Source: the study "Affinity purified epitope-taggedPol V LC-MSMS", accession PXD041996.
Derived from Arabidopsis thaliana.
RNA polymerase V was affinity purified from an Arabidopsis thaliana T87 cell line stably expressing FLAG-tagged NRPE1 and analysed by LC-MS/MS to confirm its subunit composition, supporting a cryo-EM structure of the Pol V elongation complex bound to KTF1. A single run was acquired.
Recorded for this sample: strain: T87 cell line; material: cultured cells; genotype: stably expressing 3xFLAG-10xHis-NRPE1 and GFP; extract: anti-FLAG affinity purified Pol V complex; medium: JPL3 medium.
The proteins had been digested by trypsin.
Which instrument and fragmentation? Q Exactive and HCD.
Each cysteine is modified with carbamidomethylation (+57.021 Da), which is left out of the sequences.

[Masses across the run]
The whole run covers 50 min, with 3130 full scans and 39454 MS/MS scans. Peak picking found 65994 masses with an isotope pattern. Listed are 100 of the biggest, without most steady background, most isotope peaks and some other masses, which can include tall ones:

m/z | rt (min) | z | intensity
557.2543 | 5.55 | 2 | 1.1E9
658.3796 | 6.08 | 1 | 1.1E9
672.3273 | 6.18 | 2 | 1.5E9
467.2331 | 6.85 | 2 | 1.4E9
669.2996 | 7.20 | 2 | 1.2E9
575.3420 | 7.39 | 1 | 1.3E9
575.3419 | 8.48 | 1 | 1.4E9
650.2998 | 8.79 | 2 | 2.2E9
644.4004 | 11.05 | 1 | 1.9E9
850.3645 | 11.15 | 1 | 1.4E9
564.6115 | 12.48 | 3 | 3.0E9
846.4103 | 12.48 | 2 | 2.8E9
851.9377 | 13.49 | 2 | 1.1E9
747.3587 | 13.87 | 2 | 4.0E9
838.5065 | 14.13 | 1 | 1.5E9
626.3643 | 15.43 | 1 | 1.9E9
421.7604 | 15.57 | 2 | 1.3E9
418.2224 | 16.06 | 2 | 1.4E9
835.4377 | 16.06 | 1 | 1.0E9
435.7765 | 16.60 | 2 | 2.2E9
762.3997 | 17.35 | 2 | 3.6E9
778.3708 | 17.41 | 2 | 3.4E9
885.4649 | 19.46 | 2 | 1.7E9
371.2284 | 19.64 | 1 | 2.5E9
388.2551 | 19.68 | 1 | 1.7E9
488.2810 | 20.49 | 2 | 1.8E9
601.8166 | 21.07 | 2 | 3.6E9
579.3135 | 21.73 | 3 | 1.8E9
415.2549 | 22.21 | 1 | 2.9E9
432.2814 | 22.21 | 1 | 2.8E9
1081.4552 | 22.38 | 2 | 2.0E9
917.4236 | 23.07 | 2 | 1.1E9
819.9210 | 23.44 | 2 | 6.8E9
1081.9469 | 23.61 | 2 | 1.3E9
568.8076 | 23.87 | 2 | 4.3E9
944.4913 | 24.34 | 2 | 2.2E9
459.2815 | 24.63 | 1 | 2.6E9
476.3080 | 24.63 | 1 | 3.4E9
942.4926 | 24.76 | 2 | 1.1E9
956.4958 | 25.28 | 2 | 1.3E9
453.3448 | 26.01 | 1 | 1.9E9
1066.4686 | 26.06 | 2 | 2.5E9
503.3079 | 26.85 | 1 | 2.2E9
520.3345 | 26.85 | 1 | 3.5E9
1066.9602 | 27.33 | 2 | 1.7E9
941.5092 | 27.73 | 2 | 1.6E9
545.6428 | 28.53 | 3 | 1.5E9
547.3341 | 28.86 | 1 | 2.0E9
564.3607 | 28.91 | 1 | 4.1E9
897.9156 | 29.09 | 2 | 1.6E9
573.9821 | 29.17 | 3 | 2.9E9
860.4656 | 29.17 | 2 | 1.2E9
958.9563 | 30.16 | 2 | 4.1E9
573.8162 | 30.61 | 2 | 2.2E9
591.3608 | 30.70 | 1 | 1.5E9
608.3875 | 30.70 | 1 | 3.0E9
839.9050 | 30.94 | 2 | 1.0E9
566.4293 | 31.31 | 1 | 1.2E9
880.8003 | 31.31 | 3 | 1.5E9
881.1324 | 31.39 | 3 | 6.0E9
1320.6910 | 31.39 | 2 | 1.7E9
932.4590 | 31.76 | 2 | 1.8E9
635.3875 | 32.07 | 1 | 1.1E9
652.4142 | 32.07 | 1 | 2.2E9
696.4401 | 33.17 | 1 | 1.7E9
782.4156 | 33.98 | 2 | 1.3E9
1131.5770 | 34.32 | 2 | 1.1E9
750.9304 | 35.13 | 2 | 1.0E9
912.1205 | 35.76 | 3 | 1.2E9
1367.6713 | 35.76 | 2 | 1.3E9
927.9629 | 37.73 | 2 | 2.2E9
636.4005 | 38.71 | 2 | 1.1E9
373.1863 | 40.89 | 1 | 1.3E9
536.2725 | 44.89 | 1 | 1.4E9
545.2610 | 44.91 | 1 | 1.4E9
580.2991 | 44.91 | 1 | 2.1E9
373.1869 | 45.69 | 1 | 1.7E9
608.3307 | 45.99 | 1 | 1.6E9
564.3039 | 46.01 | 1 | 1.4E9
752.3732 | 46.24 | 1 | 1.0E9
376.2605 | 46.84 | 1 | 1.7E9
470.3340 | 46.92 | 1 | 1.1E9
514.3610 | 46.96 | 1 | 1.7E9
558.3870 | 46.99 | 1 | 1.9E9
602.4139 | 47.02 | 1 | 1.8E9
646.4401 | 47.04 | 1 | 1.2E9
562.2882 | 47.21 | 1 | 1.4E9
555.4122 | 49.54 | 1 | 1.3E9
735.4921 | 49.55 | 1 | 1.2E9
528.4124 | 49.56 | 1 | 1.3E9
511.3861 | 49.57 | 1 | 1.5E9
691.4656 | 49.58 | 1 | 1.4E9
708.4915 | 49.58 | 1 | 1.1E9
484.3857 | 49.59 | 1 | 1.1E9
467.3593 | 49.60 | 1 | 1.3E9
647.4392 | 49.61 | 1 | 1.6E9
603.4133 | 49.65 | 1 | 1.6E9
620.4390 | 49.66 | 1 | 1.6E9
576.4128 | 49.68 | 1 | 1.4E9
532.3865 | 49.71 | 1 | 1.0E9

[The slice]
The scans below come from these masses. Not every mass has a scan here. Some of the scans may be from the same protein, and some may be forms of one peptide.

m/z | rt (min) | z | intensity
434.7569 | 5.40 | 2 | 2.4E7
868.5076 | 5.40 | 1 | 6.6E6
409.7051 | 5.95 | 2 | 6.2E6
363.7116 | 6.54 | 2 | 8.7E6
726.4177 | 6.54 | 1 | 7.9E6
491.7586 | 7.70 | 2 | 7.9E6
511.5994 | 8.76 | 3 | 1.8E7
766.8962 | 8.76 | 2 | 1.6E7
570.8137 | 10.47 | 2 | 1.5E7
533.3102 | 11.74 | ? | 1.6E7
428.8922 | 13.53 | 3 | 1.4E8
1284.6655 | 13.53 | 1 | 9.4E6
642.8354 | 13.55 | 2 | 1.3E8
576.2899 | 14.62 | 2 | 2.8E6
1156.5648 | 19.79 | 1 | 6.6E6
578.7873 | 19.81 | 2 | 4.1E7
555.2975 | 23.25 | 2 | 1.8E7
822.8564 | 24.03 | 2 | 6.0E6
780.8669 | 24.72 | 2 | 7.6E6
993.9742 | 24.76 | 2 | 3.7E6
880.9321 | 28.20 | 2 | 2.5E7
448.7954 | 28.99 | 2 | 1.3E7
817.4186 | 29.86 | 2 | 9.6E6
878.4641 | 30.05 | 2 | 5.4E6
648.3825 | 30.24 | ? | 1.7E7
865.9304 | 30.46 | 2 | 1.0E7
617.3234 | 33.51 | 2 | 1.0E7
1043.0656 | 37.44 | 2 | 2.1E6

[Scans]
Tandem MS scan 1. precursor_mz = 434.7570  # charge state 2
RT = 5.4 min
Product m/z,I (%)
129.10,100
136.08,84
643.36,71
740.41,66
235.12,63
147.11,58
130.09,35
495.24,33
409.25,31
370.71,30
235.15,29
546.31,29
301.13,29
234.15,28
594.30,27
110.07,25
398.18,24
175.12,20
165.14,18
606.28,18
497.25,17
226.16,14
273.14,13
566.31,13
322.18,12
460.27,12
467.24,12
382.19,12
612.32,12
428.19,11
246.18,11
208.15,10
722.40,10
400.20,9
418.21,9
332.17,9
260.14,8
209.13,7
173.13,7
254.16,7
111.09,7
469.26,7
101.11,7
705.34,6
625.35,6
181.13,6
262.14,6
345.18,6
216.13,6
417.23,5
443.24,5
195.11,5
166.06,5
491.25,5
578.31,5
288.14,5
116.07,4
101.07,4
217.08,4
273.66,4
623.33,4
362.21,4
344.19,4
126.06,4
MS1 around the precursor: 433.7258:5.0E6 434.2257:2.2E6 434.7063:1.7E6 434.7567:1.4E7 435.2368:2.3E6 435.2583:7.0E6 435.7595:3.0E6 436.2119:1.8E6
Marked peaks: 101.11 = a1+ | 110.07 = immonium H | 129.10 = y1-H2O+ | 130.09 = y1-NH3+ | 136.08 = immonium Y | 147.11 = y1+ | 195.11 = int(PP) | 208.15 = b2-H2O+ | 209.13 = b2-NH3+ | 226.16 = b2+ | 235.12 = int(PH) | 246.18 = y2+ | 273.14 = int(HY-CO) | 273.66 = y4++ | 301.13 = int(HY) | 322.18 = y5++ | 332.17 = int(PPH) | 370.71 = y6++ | 398.18 = int(PHY) | 400.20 = int(HYV) | 409.25 = y3+ | 443.24 = b4-NH3+ | 460.27 = b4+ | 495.24 = int(PPHY) | 497.25 = int(PHYV) | 546.31 = y4+ | 594.30 = int(PPHYV) | 623.33 = b5+ | 643.36 = y5+ | 722.40 = b6+ | 740.41 = y6+
Potential peptides:
1. KPPHYVK [0.99]
From: Co-chaperone protein p23-1 (P23-1, Q8L7U4)

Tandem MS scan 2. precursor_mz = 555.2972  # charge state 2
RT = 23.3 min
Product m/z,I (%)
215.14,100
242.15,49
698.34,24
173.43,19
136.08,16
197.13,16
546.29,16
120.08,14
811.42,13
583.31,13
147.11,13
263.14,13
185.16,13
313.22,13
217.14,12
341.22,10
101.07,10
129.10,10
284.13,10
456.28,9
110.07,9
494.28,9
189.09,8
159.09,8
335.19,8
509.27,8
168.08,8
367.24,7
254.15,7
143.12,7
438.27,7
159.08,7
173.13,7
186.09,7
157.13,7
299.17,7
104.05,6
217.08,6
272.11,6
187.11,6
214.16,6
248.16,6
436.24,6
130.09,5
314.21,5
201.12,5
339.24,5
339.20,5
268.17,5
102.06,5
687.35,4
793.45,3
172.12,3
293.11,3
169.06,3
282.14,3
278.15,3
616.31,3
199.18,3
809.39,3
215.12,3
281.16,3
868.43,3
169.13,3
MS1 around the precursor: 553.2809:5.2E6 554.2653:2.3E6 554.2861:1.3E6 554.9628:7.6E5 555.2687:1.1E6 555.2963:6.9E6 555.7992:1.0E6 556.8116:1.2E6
Marked peaks: 101.07 = a1+ | 120.08 = immonium F | 129.10 = y1-H2O+ | 130.09 = y1-NH3+ | 147.11 = y1+ | 168.08 = b2-H2O+ | 169.06 = b2-NH3+ | 186.09 = b2+ | 248.16 = y2+ | 281.16 = b3-H2O+ | 282.14 = b3-NH3+ | 299.17 = b3+ | 335.19 = y3+ | 436.24 = y4+ | 509.27 = b5-H2O+ | 546.29 = p-H2O++ | 583.31 = y5+ | 698.34 = y6+ | 811.42 = y7+
Potential peptides:
1. QGIIDFTSTK [0.50]
2. QGLIDFTSTK [0.50]
From: GLABROUS1 enhancer-binding protein-like (GEBPL, Q9SB42)

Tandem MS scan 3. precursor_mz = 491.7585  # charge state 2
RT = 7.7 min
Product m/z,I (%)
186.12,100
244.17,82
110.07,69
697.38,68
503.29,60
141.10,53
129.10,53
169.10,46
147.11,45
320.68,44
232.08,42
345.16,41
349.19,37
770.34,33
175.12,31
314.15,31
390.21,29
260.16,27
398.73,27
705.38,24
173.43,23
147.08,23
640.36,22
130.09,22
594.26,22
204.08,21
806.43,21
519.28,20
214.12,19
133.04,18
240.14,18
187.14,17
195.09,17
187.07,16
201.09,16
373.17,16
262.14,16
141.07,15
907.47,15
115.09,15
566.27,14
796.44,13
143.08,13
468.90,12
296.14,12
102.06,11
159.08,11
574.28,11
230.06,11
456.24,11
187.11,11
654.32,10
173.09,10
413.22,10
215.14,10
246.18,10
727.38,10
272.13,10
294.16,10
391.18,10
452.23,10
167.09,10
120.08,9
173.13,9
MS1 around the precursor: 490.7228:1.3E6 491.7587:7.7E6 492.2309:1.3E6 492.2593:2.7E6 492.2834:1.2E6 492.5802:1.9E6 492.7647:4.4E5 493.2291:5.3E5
Marked peaks: 110.07 = immonium H | 159.08 = a2+ | 175.12 = y1+ | 187.07 = b2+ | 272.13 = int(DVG) | 294.16 = int(VGH) | 320.68 = y5++ | 349.19 = y6++ | 390.21 = y3+ | 398.73 = y7++ | 456.24 = y8++ | 503.29 = y4+ | 640.36 = y5+ | 697.38 = y6+ | 796.44 = y7+
Potential peptides:
1. ADVGHINTR [0.99]
From: Malate dehydrogenase 1, mitochondrial (At1g53240, Q9ZP06) (or a close relative)

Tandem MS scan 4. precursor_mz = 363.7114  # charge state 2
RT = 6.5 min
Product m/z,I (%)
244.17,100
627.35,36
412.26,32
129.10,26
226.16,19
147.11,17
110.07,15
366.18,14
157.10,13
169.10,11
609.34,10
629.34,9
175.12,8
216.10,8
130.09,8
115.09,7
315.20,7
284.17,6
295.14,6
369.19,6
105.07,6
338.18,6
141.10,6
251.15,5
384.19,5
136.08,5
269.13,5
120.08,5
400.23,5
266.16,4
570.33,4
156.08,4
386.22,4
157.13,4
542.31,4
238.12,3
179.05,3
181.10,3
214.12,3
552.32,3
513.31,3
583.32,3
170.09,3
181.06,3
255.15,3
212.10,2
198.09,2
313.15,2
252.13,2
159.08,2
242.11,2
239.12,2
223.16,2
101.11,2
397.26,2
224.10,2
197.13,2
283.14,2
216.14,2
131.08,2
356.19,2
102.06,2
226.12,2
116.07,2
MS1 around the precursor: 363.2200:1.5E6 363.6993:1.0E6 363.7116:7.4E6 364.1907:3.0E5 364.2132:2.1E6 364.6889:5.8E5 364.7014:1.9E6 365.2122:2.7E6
Marked peaks: 101.11 = immonium K | 129.10 = a2+ | 130.09 = y1-NH3+ | 131.08 = int(GT-CO) | 141.10 = int(PA-CO) | 147.11 = y1+ | 157.10 = b2+ | 159.08 = int(GT) | 169.10 = int(PA) | 198.09 = int(GGT-H2O) | 214.12 = b3+ | 216.10 = int(GGT) | 226.16 = y2-H2O+ | 244.17 = y2+ | 313.15 = int(GGTP) | 315.20 = y3+ | 412.26 = y4+ | 513.31 = y5+ | 552.32 = y6-H2O+ | 570.33 = y6+ | 609.34 = y7-H2O+ | 627.35 = y7+
Potential peptides:
1. VGGTPAPK [0.99]
From: GLABROUS1 enhancer-binding protein-like (GEBPL, Q9SB42)

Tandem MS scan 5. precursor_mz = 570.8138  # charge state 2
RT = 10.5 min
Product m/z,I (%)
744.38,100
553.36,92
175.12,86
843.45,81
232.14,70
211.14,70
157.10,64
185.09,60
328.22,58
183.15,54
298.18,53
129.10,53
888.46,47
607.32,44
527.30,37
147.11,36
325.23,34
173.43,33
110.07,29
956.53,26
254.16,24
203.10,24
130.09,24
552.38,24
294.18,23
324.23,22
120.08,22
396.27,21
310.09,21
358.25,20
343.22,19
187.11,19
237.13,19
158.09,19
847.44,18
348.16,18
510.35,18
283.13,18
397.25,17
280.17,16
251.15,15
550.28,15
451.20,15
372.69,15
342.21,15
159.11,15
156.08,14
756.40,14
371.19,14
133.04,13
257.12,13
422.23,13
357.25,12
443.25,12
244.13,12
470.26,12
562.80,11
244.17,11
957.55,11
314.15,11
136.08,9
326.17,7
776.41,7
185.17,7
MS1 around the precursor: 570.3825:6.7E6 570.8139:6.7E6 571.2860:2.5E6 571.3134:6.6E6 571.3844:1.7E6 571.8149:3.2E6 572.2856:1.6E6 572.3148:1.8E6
Marked peaks: 110.07 = immonium H | 120.08 = immonium F | 129.10 = y1-H2O+ | 130.09 = y1-NH3+ | 147.11 = y1+ | 157.10 = a2+ | 185.09 = b2+ | 280.17 = b3-H2O+ | 294.18 = y2+ | 298.18 = b3+ | 314.15 = int(NQA) | 372.69 = y6++ | 397.25 = b4+ | 422.23 = y7++ | 451.20 = int(HNQA) | 527.30 = y9++ | 607.32 = y5+ | 744.38 = y6+ | 776.41 = b7+ | 843.45 = y7+ | 847.44 = b8+ | 956.53 = y8+
Potential peptides:
1. SPIVHNQAFK [0.99]
From: Bifunctional 3-dehydroquinate dehydratase/shikimate dehydrogenase, chloroplastic (EMB3004, Q9SQT8)

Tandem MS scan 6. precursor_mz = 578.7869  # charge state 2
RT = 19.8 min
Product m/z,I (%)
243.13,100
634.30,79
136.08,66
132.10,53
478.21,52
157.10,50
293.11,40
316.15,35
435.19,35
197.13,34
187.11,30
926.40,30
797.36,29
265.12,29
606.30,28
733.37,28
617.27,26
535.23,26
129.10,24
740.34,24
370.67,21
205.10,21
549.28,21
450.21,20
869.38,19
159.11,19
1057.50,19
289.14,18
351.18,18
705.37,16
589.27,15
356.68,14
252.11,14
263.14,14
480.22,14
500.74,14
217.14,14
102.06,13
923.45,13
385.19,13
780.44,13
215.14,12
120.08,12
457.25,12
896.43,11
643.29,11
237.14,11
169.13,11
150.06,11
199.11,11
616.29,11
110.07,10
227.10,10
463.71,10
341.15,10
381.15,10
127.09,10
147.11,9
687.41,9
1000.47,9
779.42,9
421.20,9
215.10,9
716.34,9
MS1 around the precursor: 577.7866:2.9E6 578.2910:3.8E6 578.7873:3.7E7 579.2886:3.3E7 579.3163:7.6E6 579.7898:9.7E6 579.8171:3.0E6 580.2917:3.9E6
Marked peaks: 102.06 = immonium E | 110.07 = immonium H | 129.10 = a2+ | 132.10 = y1+ | 136.08 = immonium Y | 157.10 = b2+ | 243.13 = y2-H2O+ | 341.15 = int(PEN) | 351.18 = int(NHV) | 381.15 = int(ENH) | 478.21 = int(PENH) | 480.22 = int(ENHV) | 500.74 = y8++ | 606.30 = a6+ | 616.29 = b6-H2O+ | 617.27 = b6-NH3+ | 634.30 = b6+ | 705.37 = a7+ | 716.34 = b7-NH3+ | 733.37 = b7+ | 740.34 = int(PENHVY) | 896.43 = b8+ | 1000.47 = y8+ | 1057.50 = y9+
Potential peptides:
1. VGPENHVYEL [0.99]
From: Co-chaperone protein p23-1 (P23-1, Q8L7U4)

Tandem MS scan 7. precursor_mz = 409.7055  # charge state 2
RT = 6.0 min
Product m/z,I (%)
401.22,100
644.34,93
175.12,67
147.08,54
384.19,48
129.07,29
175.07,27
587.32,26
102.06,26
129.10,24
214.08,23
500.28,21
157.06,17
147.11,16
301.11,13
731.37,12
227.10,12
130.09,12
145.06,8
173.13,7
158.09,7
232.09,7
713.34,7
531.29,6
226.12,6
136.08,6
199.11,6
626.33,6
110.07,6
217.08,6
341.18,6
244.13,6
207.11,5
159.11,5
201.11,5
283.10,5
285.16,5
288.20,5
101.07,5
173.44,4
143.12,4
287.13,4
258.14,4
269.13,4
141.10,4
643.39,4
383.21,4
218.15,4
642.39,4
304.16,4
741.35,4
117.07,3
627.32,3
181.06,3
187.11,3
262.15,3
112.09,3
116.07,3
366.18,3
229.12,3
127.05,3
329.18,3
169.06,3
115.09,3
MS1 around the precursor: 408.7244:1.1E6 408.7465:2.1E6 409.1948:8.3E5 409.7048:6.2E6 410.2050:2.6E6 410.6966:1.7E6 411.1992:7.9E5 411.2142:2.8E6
Marked peaks: 102.06 = immonium E | 112.09 = immonium R-NH3 | 117.07 = int(SG-CO) | 127.05 = int(SG-H2O) | 145.06 = int(SG) | 147.08 = a2+ | 157.06 = b2-H2O+ | 158.09 = y1-NH3+ | 159.11 = int(SV-CO) | 175.07 = b2+ | 175.12 = y1+ | 187.11 = int(SV) | 199.11 = int(PE-CO) | 214.08 = b3-H2O+ | 226.12 = int(GSV-H2O) | 227.10 = int(PE) | 232.09 = b3+ | 244.13 = int(GSV) | 285.16 = y5-H2O++ | 287.13 = y2-NH3+ | 301.11 = b4-H2O+ | 304.16 = y2+ | 341.18 = int(GSVP) | 383.21 = y3-H2O+ | 384.19 = y3-NH3+ | 401.22 = y3+ | 500.28 = y4+ | 587.32 = y5+ | 626.33 = y6-H2O+ | 644.34 = y6+ | 731.37 = y7+
Potential peptides:
1. SSGSVPER [0.99]
From: Malate dehydrogenase 1, mitochondrial (At1g53240, Q9ZP06)

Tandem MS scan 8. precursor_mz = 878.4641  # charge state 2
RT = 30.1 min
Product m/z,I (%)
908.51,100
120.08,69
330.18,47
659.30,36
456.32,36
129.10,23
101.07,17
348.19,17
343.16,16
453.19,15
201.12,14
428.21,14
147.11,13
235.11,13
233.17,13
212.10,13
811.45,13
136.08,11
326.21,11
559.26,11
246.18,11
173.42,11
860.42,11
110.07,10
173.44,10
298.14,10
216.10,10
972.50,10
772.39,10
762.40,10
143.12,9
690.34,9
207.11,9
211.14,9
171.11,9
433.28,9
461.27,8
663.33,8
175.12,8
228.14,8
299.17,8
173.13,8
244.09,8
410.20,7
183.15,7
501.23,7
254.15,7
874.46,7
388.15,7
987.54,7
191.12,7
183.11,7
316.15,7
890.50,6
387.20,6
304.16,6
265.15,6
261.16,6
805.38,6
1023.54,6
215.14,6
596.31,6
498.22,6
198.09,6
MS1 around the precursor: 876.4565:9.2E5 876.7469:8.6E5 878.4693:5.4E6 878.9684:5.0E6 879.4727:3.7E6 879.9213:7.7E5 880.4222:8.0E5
Marked peaks: 120.08 = immonium F | 129.10 = y1-H2O+ | 143.12 = int(IG-CO) | 147.11 = y1+ | 171.11 = int(IG) | 173.13 = a2+ | 183.11 = b2-H2O+ | 183.15 = int(PI-CO) | 198.09 = int(TN-H2O) | 201.12 = b2+ | 207.11 = int(SF-CO) | 211.14 = int(PI) | 216.10 = int(TN) | 233.17 = int(FI-CO) | 235.11 = int(SF) | 246.18 = y2+ | 261.16 = int(FI) | 330.18 = b3-H2O+ | 348.19 = b3+ | 388.15 = int(GTND) | 453.19 = int(PPEE) | 456.32 = y4+ | 811.45 = y7+ | 890.50 = y8-H2O+ | 908.51 = y8+ | 1023.54 = y9+
Potential peptides:
1. LSFIGTNDPPEEPIVK [0.99]
From: Enhancer of mRNA-decapping protein 4 (VCS, Q9LTT8)

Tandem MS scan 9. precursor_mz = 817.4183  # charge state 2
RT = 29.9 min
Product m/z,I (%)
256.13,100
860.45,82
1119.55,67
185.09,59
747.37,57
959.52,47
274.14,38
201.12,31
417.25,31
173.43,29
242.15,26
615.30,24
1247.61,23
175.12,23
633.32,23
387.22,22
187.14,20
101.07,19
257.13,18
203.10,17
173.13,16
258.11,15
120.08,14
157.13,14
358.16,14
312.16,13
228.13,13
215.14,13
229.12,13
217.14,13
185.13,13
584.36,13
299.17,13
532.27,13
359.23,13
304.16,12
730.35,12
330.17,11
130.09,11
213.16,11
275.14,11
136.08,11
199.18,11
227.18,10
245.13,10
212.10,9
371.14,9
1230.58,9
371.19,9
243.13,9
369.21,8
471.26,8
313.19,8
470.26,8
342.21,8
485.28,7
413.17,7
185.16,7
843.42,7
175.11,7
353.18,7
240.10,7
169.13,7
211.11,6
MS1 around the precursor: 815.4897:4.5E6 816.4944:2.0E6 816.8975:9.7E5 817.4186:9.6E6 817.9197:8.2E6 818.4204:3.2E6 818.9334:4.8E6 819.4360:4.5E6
Marked peaks: 101.07 = immonium Q | 157.13 = int(AL-CO) | 175.11 = a2+ | 175.12 = y1+ | 185.09 = b2-H2O+ | 185.13 = int(AL) | 185.16 = int(VL-CO) | 201.12 = int(DI-CO) | 203.10 = b2+ | 213.16 = int(VL) | 215.14 = int(IE-CO) | 228.13 = int(LN) | 229.12 = int(DI) | 242.15 = int(LQ) | 243.13 = int(IE) | 256.13 = b3-H2O+ | 274.14 = b3+ | 304.16 = y2+ | 312.16 = int(TDI-H2O) | 313.19 = int(ALQ) | 330.17 = int(TDI) | 358.16 = int(DIE) | 359.23 = a4+ | 369.21 = b4-H2O+ | 387.22 = b4+ | 417.25 = y3+ | 471.26 = y8-H2O++ | 532.27 = y4+ | 633.32 = y5+ | 747.37 = y6+ | 843.42 = y7-NH3+ | 860.45 = y7+ | 959.52 = y8+ | 1119.55 = y9+ | 1230.58 = y10-NH3+ | 1247.61 = y10+
Potential peptides:
1. TTALQCVLNTDIER [0.99]
From: ABC transporter F family member 3 (ABCF3, Q8H0V6)

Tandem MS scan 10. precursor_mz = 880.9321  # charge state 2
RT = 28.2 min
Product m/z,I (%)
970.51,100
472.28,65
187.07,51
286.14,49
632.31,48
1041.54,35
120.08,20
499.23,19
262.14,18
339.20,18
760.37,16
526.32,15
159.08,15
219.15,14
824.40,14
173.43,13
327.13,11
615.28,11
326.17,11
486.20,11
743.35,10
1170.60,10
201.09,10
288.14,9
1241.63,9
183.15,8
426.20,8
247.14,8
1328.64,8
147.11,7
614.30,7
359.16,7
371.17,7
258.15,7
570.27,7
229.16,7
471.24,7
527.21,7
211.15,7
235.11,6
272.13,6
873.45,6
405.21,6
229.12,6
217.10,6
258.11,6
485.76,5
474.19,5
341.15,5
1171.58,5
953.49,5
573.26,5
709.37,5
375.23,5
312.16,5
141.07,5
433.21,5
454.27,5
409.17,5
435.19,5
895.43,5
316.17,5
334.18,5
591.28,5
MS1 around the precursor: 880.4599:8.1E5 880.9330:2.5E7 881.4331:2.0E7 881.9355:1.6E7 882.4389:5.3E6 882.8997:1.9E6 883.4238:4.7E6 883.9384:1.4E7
Marked peaks: 120.08 = immonium F | 147.11 = y1+ | 159.08 = a2+ | 183.15 = int(PL-CO) | 187.07 = b2+ | 201.09 = int(AE) | 211.15 = int(PL) | 217.10 = int(FS-H2O) | 219.15 = int(VF-CO) | 229.12 = int(EV) | 235.11 = int(FS) | 247.14 = int(VF) | 258.15 = a3+ | 262.14 = y2+ | 272.13 = int(AEA) | 286.14 = b3+ | 316.17 = int(VFS-H2O) | 326.17 = int(PLD) | 334.18 = int(VFS) | 339.20 = int(PLQ) | 359.16 = int(SAEA) | 371.17 = int(CPL) | 375.23 = y3+ | 405.21 = a4+ | 433.21 = b4+ | 435.19 = int(FSAE) | 454.27 = y4-H2O+ | 472.28 = y4+ | 485.76 = y8++ | 499.23 = int(PLQC) | 573.26 = b6-H2O+ | 591.28 = b6+ | 614.30 = y5-H2O+ | 615.28 = y5-NH3+ | 632.31 = y5+ | 709.37 = int(PLQCPL) | 743.35 = y6-NH3+ | 760.37 = y6+ | 873.45 = y7+ | 953.49 = y8-NH3+ | 970.51 = y8+ | 1041.54 = y9+ | 1241.63 = y11+ | 1328.64 = y12+
Potential peptides:
1. GEVFSAEAPLQCPLDK [0.99]
From: Enhancer of mRNA-decapping protein 4 (VCS, Q9LTT8)

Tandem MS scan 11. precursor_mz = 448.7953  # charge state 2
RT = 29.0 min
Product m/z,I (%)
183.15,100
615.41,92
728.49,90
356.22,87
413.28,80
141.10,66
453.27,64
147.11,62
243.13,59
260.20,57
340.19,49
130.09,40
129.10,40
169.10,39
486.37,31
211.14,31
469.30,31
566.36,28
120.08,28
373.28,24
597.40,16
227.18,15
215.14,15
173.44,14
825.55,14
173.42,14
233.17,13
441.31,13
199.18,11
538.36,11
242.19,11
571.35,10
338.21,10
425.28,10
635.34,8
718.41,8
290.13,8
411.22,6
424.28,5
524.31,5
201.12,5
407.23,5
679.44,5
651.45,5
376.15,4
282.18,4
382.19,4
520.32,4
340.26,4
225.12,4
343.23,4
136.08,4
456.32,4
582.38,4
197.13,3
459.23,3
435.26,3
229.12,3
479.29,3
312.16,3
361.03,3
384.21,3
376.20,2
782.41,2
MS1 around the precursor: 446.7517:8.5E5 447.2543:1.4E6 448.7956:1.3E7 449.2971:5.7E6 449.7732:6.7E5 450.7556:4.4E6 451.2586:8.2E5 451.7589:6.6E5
Marked peaks: 129.10 = y1-H2O+ | 130.09 = y1-NH3+ | 141.10 = a2+ | 147.11 = y1+ | 169.10 = b2+ | 183.15 = int(PI-CO) | 199.18 = int(LL-CO) | 211.14 = int(PI) | 215.14 = int(IE-CO) | 225.12 = int(IE-H2O) | 227.18 = int(LL) | 242.19 = y2-H2O+ | 243.13 = int(IE) | 260.20 = y2+ | 282.18 = b3+ | 338.21 = int(IEL-H2O) | 340.19 = int(PIE) | 340.26 = int(LLL) | 356.22 = int(IEL) | 373.28 = y3+ | 411.22 = b4+ | 413.28 = y7++ | 453.27 = int(PIEL) | 469.30 = int(IELL) | 486.37 = y4+ | 524.31 = b5+ | 566.36 = int(PIELL) | 597.40 = y5-H2O+ | 615.41 = y5+ | 679.44 = int(PIELLL) | 728.49 = y6+ | 825.55 = y7+
Potential peptides:
1. APIELLLK [0.99]
From: Berberine bridge enzyme-like 16 (At2g34810, O64745)

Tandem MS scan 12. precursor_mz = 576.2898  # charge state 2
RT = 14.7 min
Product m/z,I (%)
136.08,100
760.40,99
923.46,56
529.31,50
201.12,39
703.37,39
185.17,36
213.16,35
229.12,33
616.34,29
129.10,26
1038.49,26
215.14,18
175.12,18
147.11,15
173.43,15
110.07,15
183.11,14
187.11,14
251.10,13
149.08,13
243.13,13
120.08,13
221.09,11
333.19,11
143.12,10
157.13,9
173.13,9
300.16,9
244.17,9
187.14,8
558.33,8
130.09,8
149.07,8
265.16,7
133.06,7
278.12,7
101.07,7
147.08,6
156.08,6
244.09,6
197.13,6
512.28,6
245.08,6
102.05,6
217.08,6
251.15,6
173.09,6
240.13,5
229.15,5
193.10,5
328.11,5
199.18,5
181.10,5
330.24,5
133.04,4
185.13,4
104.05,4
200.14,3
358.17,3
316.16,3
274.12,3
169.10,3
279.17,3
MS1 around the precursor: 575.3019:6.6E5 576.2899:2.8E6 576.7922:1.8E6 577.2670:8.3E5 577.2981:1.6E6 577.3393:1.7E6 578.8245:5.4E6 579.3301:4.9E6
Marked peaks: 136.08 = immonium Y | 175.12 = y1+ | 193.10 = int(YG-CO) | 197.13 = int(PV) | 201.12 = a2+ | 221.09 = int(YG) | 229.12 = b2+ | 265.16 = y5++ | 333.19 = y3+ | 512.28 = y5-NH3+ | 529.31 = y5+ | 616.34 = y6+ | 703.37 = y7+ | 760.40 = y8+ | 923.46 = y9+ | 1038.49 = y10+
Potential peptides:
1. LDYGSSPVGTR [0.99]
From: Enhancer of mRNA-decapping protein 4 (VCS, Q9LTT8)

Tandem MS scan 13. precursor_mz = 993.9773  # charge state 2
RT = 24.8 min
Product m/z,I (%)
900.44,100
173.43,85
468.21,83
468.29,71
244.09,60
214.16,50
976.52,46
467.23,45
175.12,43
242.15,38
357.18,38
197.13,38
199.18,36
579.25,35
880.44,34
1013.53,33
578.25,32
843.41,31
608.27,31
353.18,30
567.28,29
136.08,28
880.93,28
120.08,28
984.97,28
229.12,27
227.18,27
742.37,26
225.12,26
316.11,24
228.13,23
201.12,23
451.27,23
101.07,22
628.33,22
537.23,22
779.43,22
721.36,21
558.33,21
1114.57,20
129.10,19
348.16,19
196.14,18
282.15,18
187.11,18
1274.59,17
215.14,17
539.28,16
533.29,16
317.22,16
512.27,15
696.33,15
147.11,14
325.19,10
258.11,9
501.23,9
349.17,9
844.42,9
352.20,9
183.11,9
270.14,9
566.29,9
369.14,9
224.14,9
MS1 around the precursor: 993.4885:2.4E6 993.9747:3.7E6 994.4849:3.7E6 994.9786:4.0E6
Marked peaks: 101.07 = a1+ | 175.12 = y1+ | 197.13 = int(PV) | 201.12 = int(VE-CO) | 214.16 = a2+ | 215.14 = int(TL) | 224.14 = b2-H2O+ | 225.12 = b2-NH3+ | 229.12 = int(VE) | 242.15 = b2+ | 244.09 = int(GAD) | 282.15 = b3-NH3+ | 352.20 = b4-H2O+ | 353.18 = b4-NH3+ | 357.18 = int(LGAD) | 451.27 = y4-NH3+ | 467.23 = b5-H2O+ | 468.21 = b5-NH3+ | 468.29 = y4+ | 566.29 = b6-H2O+ | 567.28 = b6-NH3+ | 628.33 = y5+ | 696.33 = b7-NH3+ | 742.37 = y6+ | 843.41 = y7+ | 900.44 = y8+ | 984.97 = p-H2O++ | 1013.53 = y9+ | 1114.57 = y10+ | 1274.59 = y11+
Potential peptides:
1. QLGADVECTLGTNCPPVR [0.99]
From: 3-phosphoshikimate 1-carboxyvinyltransferase, chloroplastic (At2g45300, P05466)

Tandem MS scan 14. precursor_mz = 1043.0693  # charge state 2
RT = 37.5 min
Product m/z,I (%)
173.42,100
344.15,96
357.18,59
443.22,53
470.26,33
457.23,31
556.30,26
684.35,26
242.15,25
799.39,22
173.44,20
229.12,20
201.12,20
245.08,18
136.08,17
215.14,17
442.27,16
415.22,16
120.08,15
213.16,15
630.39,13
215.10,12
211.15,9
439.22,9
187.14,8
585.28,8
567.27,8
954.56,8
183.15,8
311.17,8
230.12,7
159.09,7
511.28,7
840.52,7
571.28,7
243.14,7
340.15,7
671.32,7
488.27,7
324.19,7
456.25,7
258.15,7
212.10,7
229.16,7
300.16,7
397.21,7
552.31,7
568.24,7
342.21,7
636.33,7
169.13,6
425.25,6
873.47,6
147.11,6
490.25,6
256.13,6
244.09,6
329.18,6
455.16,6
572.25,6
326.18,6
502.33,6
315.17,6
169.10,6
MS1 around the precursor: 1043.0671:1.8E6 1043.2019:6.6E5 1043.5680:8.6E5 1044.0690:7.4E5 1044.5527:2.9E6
Marked peaks: 147.11 = y1+ | 258.15 = y2-H2O+ | 502.33 = y4+ | 630.39 = y6+ | 840.52 = y8+ | 954.56 = y10+
Potential peptides:
1. SGGSNSLVTQLSGGPLGALLEK [0.60]
2. DLDIVEEELRLSVEARAK [0.10]
3. other [0.30]
From: Enhancer of mRNA-decapping protein 4 (VCS, Q9LTT8), if the peptide is right

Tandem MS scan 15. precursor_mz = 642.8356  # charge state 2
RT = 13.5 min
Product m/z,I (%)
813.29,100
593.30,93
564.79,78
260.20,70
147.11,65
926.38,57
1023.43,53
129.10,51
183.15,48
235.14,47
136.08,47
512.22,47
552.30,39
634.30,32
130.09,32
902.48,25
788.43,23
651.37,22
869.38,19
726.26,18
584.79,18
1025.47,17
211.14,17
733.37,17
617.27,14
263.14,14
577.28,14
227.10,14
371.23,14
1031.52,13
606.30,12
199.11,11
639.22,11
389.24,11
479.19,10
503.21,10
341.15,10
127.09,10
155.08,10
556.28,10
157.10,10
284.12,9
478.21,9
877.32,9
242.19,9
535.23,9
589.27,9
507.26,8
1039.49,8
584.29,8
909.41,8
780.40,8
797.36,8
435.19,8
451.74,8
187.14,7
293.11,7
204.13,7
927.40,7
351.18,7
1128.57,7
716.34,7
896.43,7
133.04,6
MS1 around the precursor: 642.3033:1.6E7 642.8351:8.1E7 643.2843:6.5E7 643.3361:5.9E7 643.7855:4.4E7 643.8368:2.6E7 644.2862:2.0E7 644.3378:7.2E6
Against scan 6, this peptide measures about 128.10 Da heavier. Recurring here: that scan's b2+, b6+, b7+ and b8+. Shifted by that mass, divided by the ion's charge: that scan's y1+ to 260.20 (y2+ here), y8+ to 1128.57 (y9+ here), y8++ to 564.79 (y9++ here).
Marked peaks: 127.09 = int(GP-CO) | 129.10 = a2+ | 130.09 = y1-NH3+ | 136.08 = immonium Y | 147.11 = y1+ | 155.08 = int(GP) | 157.10 = b2+ | 199.11 = int(PE-CO) | 227.10 = int(PE) | 235.14 = int(VY-CO) | 242.19 = y2-H2O+ | 260.20 = y2+ | 263.14 = int(VY) | 284.12 = int(GPE) | 293.11 = int(YE) | 341.15 = int(PEN) | 351.18 = int(NHV) | 371.23 = y3-H2O+ | 389.24 = y3+ | 451.74 = y7++ | 478.21 = int(PENH) | 507.26 = y8-H2O++ | 552.30 = y4+ | 556.28 = y9-NH3++ | 564.79 = y9++ | 577.28 = int(PENHV) | 584.29 = y10-H2O++ | 584.79 = y10-NH3++ | 593.30 = y10++ | 606.30 = a6+ | 617.27 = b6-NH3+ | 634.30 = b6+ | 651.37 = y5+ | 716.34 = b7-NH3+ | 733.37 = b7+ | 788.43 = y6+ | 896.43 = b8+ | 902.48 = y7+ | 1025.47 = b9+ | 1031.52 = y8+ | 1128.57 = y9+
Potential peptides:
1. VGPENHVYELK [0.99]
From: Co-chaperone protein p23-1 (P23-1, Q8L7U4)

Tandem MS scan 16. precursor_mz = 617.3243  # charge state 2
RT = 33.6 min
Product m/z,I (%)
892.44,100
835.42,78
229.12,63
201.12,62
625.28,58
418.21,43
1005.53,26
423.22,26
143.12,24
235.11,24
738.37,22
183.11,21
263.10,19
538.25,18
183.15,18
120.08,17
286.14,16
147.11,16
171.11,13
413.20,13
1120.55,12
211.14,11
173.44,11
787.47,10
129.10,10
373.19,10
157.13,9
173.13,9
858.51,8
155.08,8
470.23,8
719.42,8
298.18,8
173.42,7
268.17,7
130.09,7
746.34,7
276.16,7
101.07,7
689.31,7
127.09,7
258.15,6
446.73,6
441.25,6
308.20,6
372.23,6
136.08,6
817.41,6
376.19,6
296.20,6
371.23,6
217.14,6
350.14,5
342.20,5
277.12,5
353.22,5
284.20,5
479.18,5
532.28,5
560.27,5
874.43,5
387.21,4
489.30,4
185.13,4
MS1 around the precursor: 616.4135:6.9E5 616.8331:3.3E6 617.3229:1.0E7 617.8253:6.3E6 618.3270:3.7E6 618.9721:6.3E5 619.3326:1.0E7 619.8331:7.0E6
Marked peaks: 120.08 = immonium F | 127.09 = int(GP-CO) | 129.10 = y1-H2O+ | 130.09 = y1-NH3+ | 143.12 = int(LG-CO) | 147.11 = y1+ | 155.08 = int(GP) | 171.11 = int(LG) | 183.15 = int(PL-CO) | 201.12 = a2+ | 211.14 = int(PL) | 229.12 = b2+ | 235.11 = int(DF-CO) | 258.15 = y2-H2O+ | 263.10 = int(DF) | 268.17 = int(LGP) | 276.16 = y2+ | 277.12 = int(FE) | 286.14 = int(DLG) | 298.18 = int(PLS) | 342.20 = b3+ | 350.14 = int(SDF) | 413.20 = int(PLSD) | 418.21 = y7++ | 423.22 = y3+ | 446.73 = y8++ | 479.18 = int(SDFE) | 538.25 = y4+ | 625.28 = y5+ | 689.31 = int(PLSDFE) | 738.37 = y6+ | 817.41 = y7-H2O+ | 835.42 = y7+ | 874.43 = y8-H2O+ | 892.44 = y8+ | 1005.53 = y9+ | 1120.55 = y10+
Potential peptides:
1. LDLGPLSDFEK [0.99]
From: Malate dehydrogenase 1, mitochondrial (At1g53240, Q9ZP06) (or a close relative)

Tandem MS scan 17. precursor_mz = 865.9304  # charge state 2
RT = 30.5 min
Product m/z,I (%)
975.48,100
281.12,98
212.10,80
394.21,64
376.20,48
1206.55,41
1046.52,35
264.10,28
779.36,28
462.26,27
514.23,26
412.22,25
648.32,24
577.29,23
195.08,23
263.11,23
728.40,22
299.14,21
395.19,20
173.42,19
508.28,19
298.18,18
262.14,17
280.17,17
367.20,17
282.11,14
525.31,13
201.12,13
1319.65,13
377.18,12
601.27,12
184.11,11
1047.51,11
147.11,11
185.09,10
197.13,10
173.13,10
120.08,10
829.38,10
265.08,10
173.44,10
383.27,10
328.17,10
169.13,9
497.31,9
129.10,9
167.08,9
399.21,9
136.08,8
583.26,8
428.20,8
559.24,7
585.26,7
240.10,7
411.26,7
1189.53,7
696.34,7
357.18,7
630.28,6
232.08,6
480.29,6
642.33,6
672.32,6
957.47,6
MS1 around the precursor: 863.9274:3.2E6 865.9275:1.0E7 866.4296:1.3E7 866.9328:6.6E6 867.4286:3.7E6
Marked peaks: 129.10 = y1-H2O+ | 147.11 = y1+ | 167.08 = int(PS-H2O) | 169.13 = int(PV-CO) | 173.13 = int(SL-CO) | 184.11 = a2+ | 185.09 = int(PS) | 195.08 = b2-NH3+ | 197.13 = int(PV) | 201.12 = int(SL) | 212.10 = b2+ | 232.08 = int(CA) | 262.14 = y2+ | 280.17 = int(PSL-H2O) | 281.12 = b3-H2O+ | 282.11 = b3-NH3+ | 298.18 = int(PSL) | 299.14 = b3+ | 328.17 = int(PVM) | 394.21 = b4-H2O+ | 395.19 = b4-NH3+ | 399.21 = int(APVM) | 411.26 = int(PSLI) | 412.22 = b4+ | 462.26 = y4+ | 497.31 = a5+ | 508.28 = b5-NH3+ | 514.23 = int(PVMAD) | 525.31 = b5+ | 577.29 = y5+ | 601.27 = int(PVMADS) | 642.33 = int(PSLICA) | 648.32 = y6+ | 779.36 = y7+ | 957.47 = y9-H2O+ | 975.48 = y9+ | 1046.52 = y10+ | 1189.53 = y11-NH3+ | 1206.55 = y11+ | 1319.65 = y12+
Potential peptides:
1. NPSLICAPVMADSIDK [0.99]
From: Bifunctional 3-dehydroquinate dehydratase/shikimate dehydrogenase, chloroplastic (EMB3004, Q9SQT8)

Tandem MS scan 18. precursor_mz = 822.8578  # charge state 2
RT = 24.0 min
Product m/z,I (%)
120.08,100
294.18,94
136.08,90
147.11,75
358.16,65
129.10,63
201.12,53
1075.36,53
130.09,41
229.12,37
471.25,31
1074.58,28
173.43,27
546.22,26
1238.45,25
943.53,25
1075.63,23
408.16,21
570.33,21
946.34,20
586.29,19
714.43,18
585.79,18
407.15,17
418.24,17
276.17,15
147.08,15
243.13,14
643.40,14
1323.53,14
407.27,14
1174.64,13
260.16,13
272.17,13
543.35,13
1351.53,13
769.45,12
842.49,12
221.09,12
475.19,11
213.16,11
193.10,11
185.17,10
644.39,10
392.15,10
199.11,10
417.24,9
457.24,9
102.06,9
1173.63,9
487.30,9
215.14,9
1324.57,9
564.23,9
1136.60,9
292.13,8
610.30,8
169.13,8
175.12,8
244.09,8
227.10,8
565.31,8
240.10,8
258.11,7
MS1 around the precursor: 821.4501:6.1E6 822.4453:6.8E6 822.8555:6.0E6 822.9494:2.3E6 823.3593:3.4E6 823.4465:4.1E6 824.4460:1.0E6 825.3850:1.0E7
Marked peaks: 102.06 = a1+ | 120.08 = immonium F | 129.10 = y1-H2O+ | 130.09 = y1-NH3+ | 136.08 = immonium Y | 147.11 = y1+ | 276.17 = y2-H2O+ | 294.18 = y2+ | 407.27 = y3+ | 570.33 = y4+ | 585.79 = y9++ | 586.29 = y9++ isotope | 946.34 = b8+ | 1075.36 = b9+ | 1238.45 = b10+ | 1323.53 = a11+ | 1351.53 = b11+
Potential peptides:
1. [Acetyl]-SDDDERGEEYLFK [0.99]
From: Ras-related protein RABA5c (RABA5C, P28187)

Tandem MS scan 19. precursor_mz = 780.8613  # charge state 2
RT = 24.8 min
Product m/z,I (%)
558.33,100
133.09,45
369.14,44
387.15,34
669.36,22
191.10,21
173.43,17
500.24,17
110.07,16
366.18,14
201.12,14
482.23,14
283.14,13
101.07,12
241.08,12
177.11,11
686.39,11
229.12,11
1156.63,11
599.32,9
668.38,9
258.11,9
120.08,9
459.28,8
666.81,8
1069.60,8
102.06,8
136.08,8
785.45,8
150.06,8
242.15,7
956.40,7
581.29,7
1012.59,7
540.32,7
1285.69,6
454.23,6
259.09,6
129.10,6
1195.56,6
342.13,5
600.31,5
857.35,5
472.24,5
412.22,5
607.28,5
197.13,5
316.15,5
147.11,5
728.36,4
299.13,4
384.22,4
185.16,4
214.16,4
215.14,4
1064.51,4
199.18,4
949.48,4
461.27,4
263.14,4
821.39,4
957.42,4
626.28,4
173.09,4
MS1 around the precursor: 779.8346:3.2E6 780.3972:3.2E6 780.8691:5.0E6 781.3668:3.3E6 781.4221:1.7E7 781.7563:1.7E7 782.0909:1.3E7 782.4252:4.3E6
Marked peaks: 110.07 = immonium H | 120.08 = immonium F | 201.12 = a2+ | 229.12 = b2+ | 366.18 = b3+ | 666.81 = y12++ | 949.48 = y9+ | 1064.51 = y10+ | 1195.56 = y11+
Potential peptides:
1. DIHMDNFNVSVGGR [0.45]
2. other [0.55]
From: ABC transporter F family member 3 (ABCF3, Q8H0V6), if the peptide is right

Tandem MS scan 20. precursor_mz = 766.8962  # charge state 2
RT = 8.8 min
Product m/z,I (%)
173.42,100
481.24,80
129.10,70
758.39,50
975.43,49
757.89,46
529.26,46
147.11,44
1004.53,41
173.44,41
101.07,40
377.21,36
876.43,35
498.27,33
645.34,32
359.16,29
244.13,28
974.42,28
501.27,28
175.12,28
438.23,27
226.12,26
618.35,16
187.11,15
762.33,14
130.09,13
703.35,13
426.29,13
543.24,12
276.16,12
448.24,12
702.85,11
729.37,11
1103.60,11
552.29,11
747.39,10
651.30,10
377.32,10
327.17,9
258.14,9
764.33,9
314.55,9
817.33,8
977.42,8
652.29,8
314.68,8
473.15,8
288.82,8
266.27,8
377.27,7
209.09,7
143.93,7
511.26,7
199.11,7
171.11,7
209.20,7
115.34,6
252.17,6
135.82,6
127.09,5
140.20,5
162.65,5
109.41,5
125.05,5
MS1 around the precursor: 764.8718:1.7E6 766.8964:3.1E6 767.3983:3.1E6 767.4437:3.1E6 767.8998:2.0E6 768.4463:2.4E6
Marked peaks: 129.10 = y1-H2O+ | 130.09 = y1-NH3+ | 147.11 = y1+ | 171.11 = int(AV) | 226.12 = b2-H2O+ | 244.13 = b2+ | 258.14 = y2-H2O+ | 276.16 = y2+ | 359.16 = b3+ | 377.21 = y3+ | 448.24 = y4+ | 501.27 = a5+ | 511.26 = b5-H2O+ | 529.26 = b5+ | 618.35 = y6+ | 645.34 = y12++ | 702.85 = y13++ | 703.35 = y13++ isotope | 729.37 = y7-H2O+ | 747.39 = y7+ | 757.89 = p-H2O++ | 758.39 = p-NH3++ | 876.43 = y8+ | 1004.53 = y9+ | 1103.60 = y10+
Potential peptides:
1. KDDAVKEEGLATEK [0.99]
From: Co-chaperone protein p23-1 (P23-1, Q8L7U4)

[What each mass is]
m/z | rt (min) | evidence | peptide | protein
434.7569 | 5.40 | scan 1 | KPPHYVK | P23-1
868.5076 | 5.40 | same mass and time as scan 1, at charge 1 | KPPHYVK | P23-1
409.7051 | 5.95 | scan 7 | SSGSVPER | At1g53240
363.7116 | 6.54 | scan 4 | VGGTPAPK | GEBPL
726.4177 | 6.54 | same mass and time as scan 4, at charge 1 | VGGTPAPK | GEBPL
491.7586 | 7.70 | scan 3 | ADVGHINTR | At1g53240 (or a close relative)
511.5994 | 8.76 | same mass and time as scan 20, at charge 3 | KDDAVKEEGLATEK | P23-1
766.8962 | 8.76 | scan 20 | KDDAVKEEGLATEK | P23-1
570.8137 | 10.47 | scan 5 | SPIVHNQAFK | EMB3004
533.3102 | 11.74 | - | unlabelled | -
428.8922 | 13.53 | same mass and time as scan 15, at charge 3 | VGPENHVYELK | P23-1
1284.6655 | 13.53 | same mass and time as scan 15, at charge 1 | VGPENHVYELK | P23-1
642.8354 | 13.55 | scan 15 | VGPENHVYELK | P23-1
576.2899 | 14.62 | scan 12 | LDYGSSPVGTR | VCS
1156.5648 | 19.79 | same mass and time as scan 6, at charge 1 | VGPENHVYEL | P23-1
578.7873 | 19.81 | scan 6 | VGPENHVYEL | P23-1
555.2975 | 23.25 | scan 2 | QGIIDFTSTK (I or L uncertain) | GEBPL
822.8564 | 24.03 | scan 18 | [Acetyl]-SDDDERGEEYLFK | RABA5C
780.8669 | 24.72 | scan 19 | DIHMDNFNVSVGGR (only a guess) | ABCF3, if the peptide is right
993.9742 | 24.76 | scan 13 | QLGADVECTLGTNCPPVR | At2g45300
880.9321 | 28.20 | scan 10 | GEVFSAEAPLQCPLDK | VCS
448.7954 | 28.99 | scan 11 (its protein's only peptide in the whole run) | APIELLLK | At2g34810 (rests on one peptide)
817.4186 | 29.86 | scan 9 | TTALQCVLNTDIER | ABCF3
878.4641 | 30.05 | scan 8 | LSFIGTNDPPEEPIVK | VCS
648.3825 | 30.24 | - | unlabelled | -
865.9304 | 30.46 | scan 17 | NPSLICAPVMADSIDK | EMB3004
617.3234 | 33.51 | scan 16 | LDLGPLSDFEK | At1g53240 (or a close relative)
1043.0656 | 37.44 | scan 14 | SGGSNSLVTQLSGGPLGALLEK (uncertain) | VCS, if the peptide is right

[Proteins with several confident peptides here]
- Scans 1, 6, 15 and 20: 4 peptides of Co-chaperone protein p23-1 (P23-1, Q8L7U4). These scans cover residues 44-54, 95-101 and 214-227 of its 241 residues.
- Scans 2 and 4: 2 peptides of GLABROUS1 enhancer-binding protein-like (GEBPL, Q9SB42). These scans cover residues 155-164 and 253-260 of its 368 residues.
- Scans 3, 7 and 16: 3 peptides of Malate dehydrogenase 1, mitochondrial (At1g53240, Q9ZP06). These scans cover residues 23-30, 71-79 and 308-318 of its 341 residues. 2 of the peptides could also come from a close relative.
- Scans 5 and 17: 2 peptides of Bifunctional 3-dehydroquinate dehydratase/shikimate dehydrogenase, chloroplastic (EMB3004, Q9SQT8). These scans cover residues 92-107 and 338-347 of its 603 residues.
- Scans 8, 10 and 12: 3 peptides of Enhancer of mRNA-decapping protein 4 (VCS, Q9LTT8). These scans cover residues 329-344, 498-508 and 522-537 of its 1344 residues. Scan 14 may belong here too.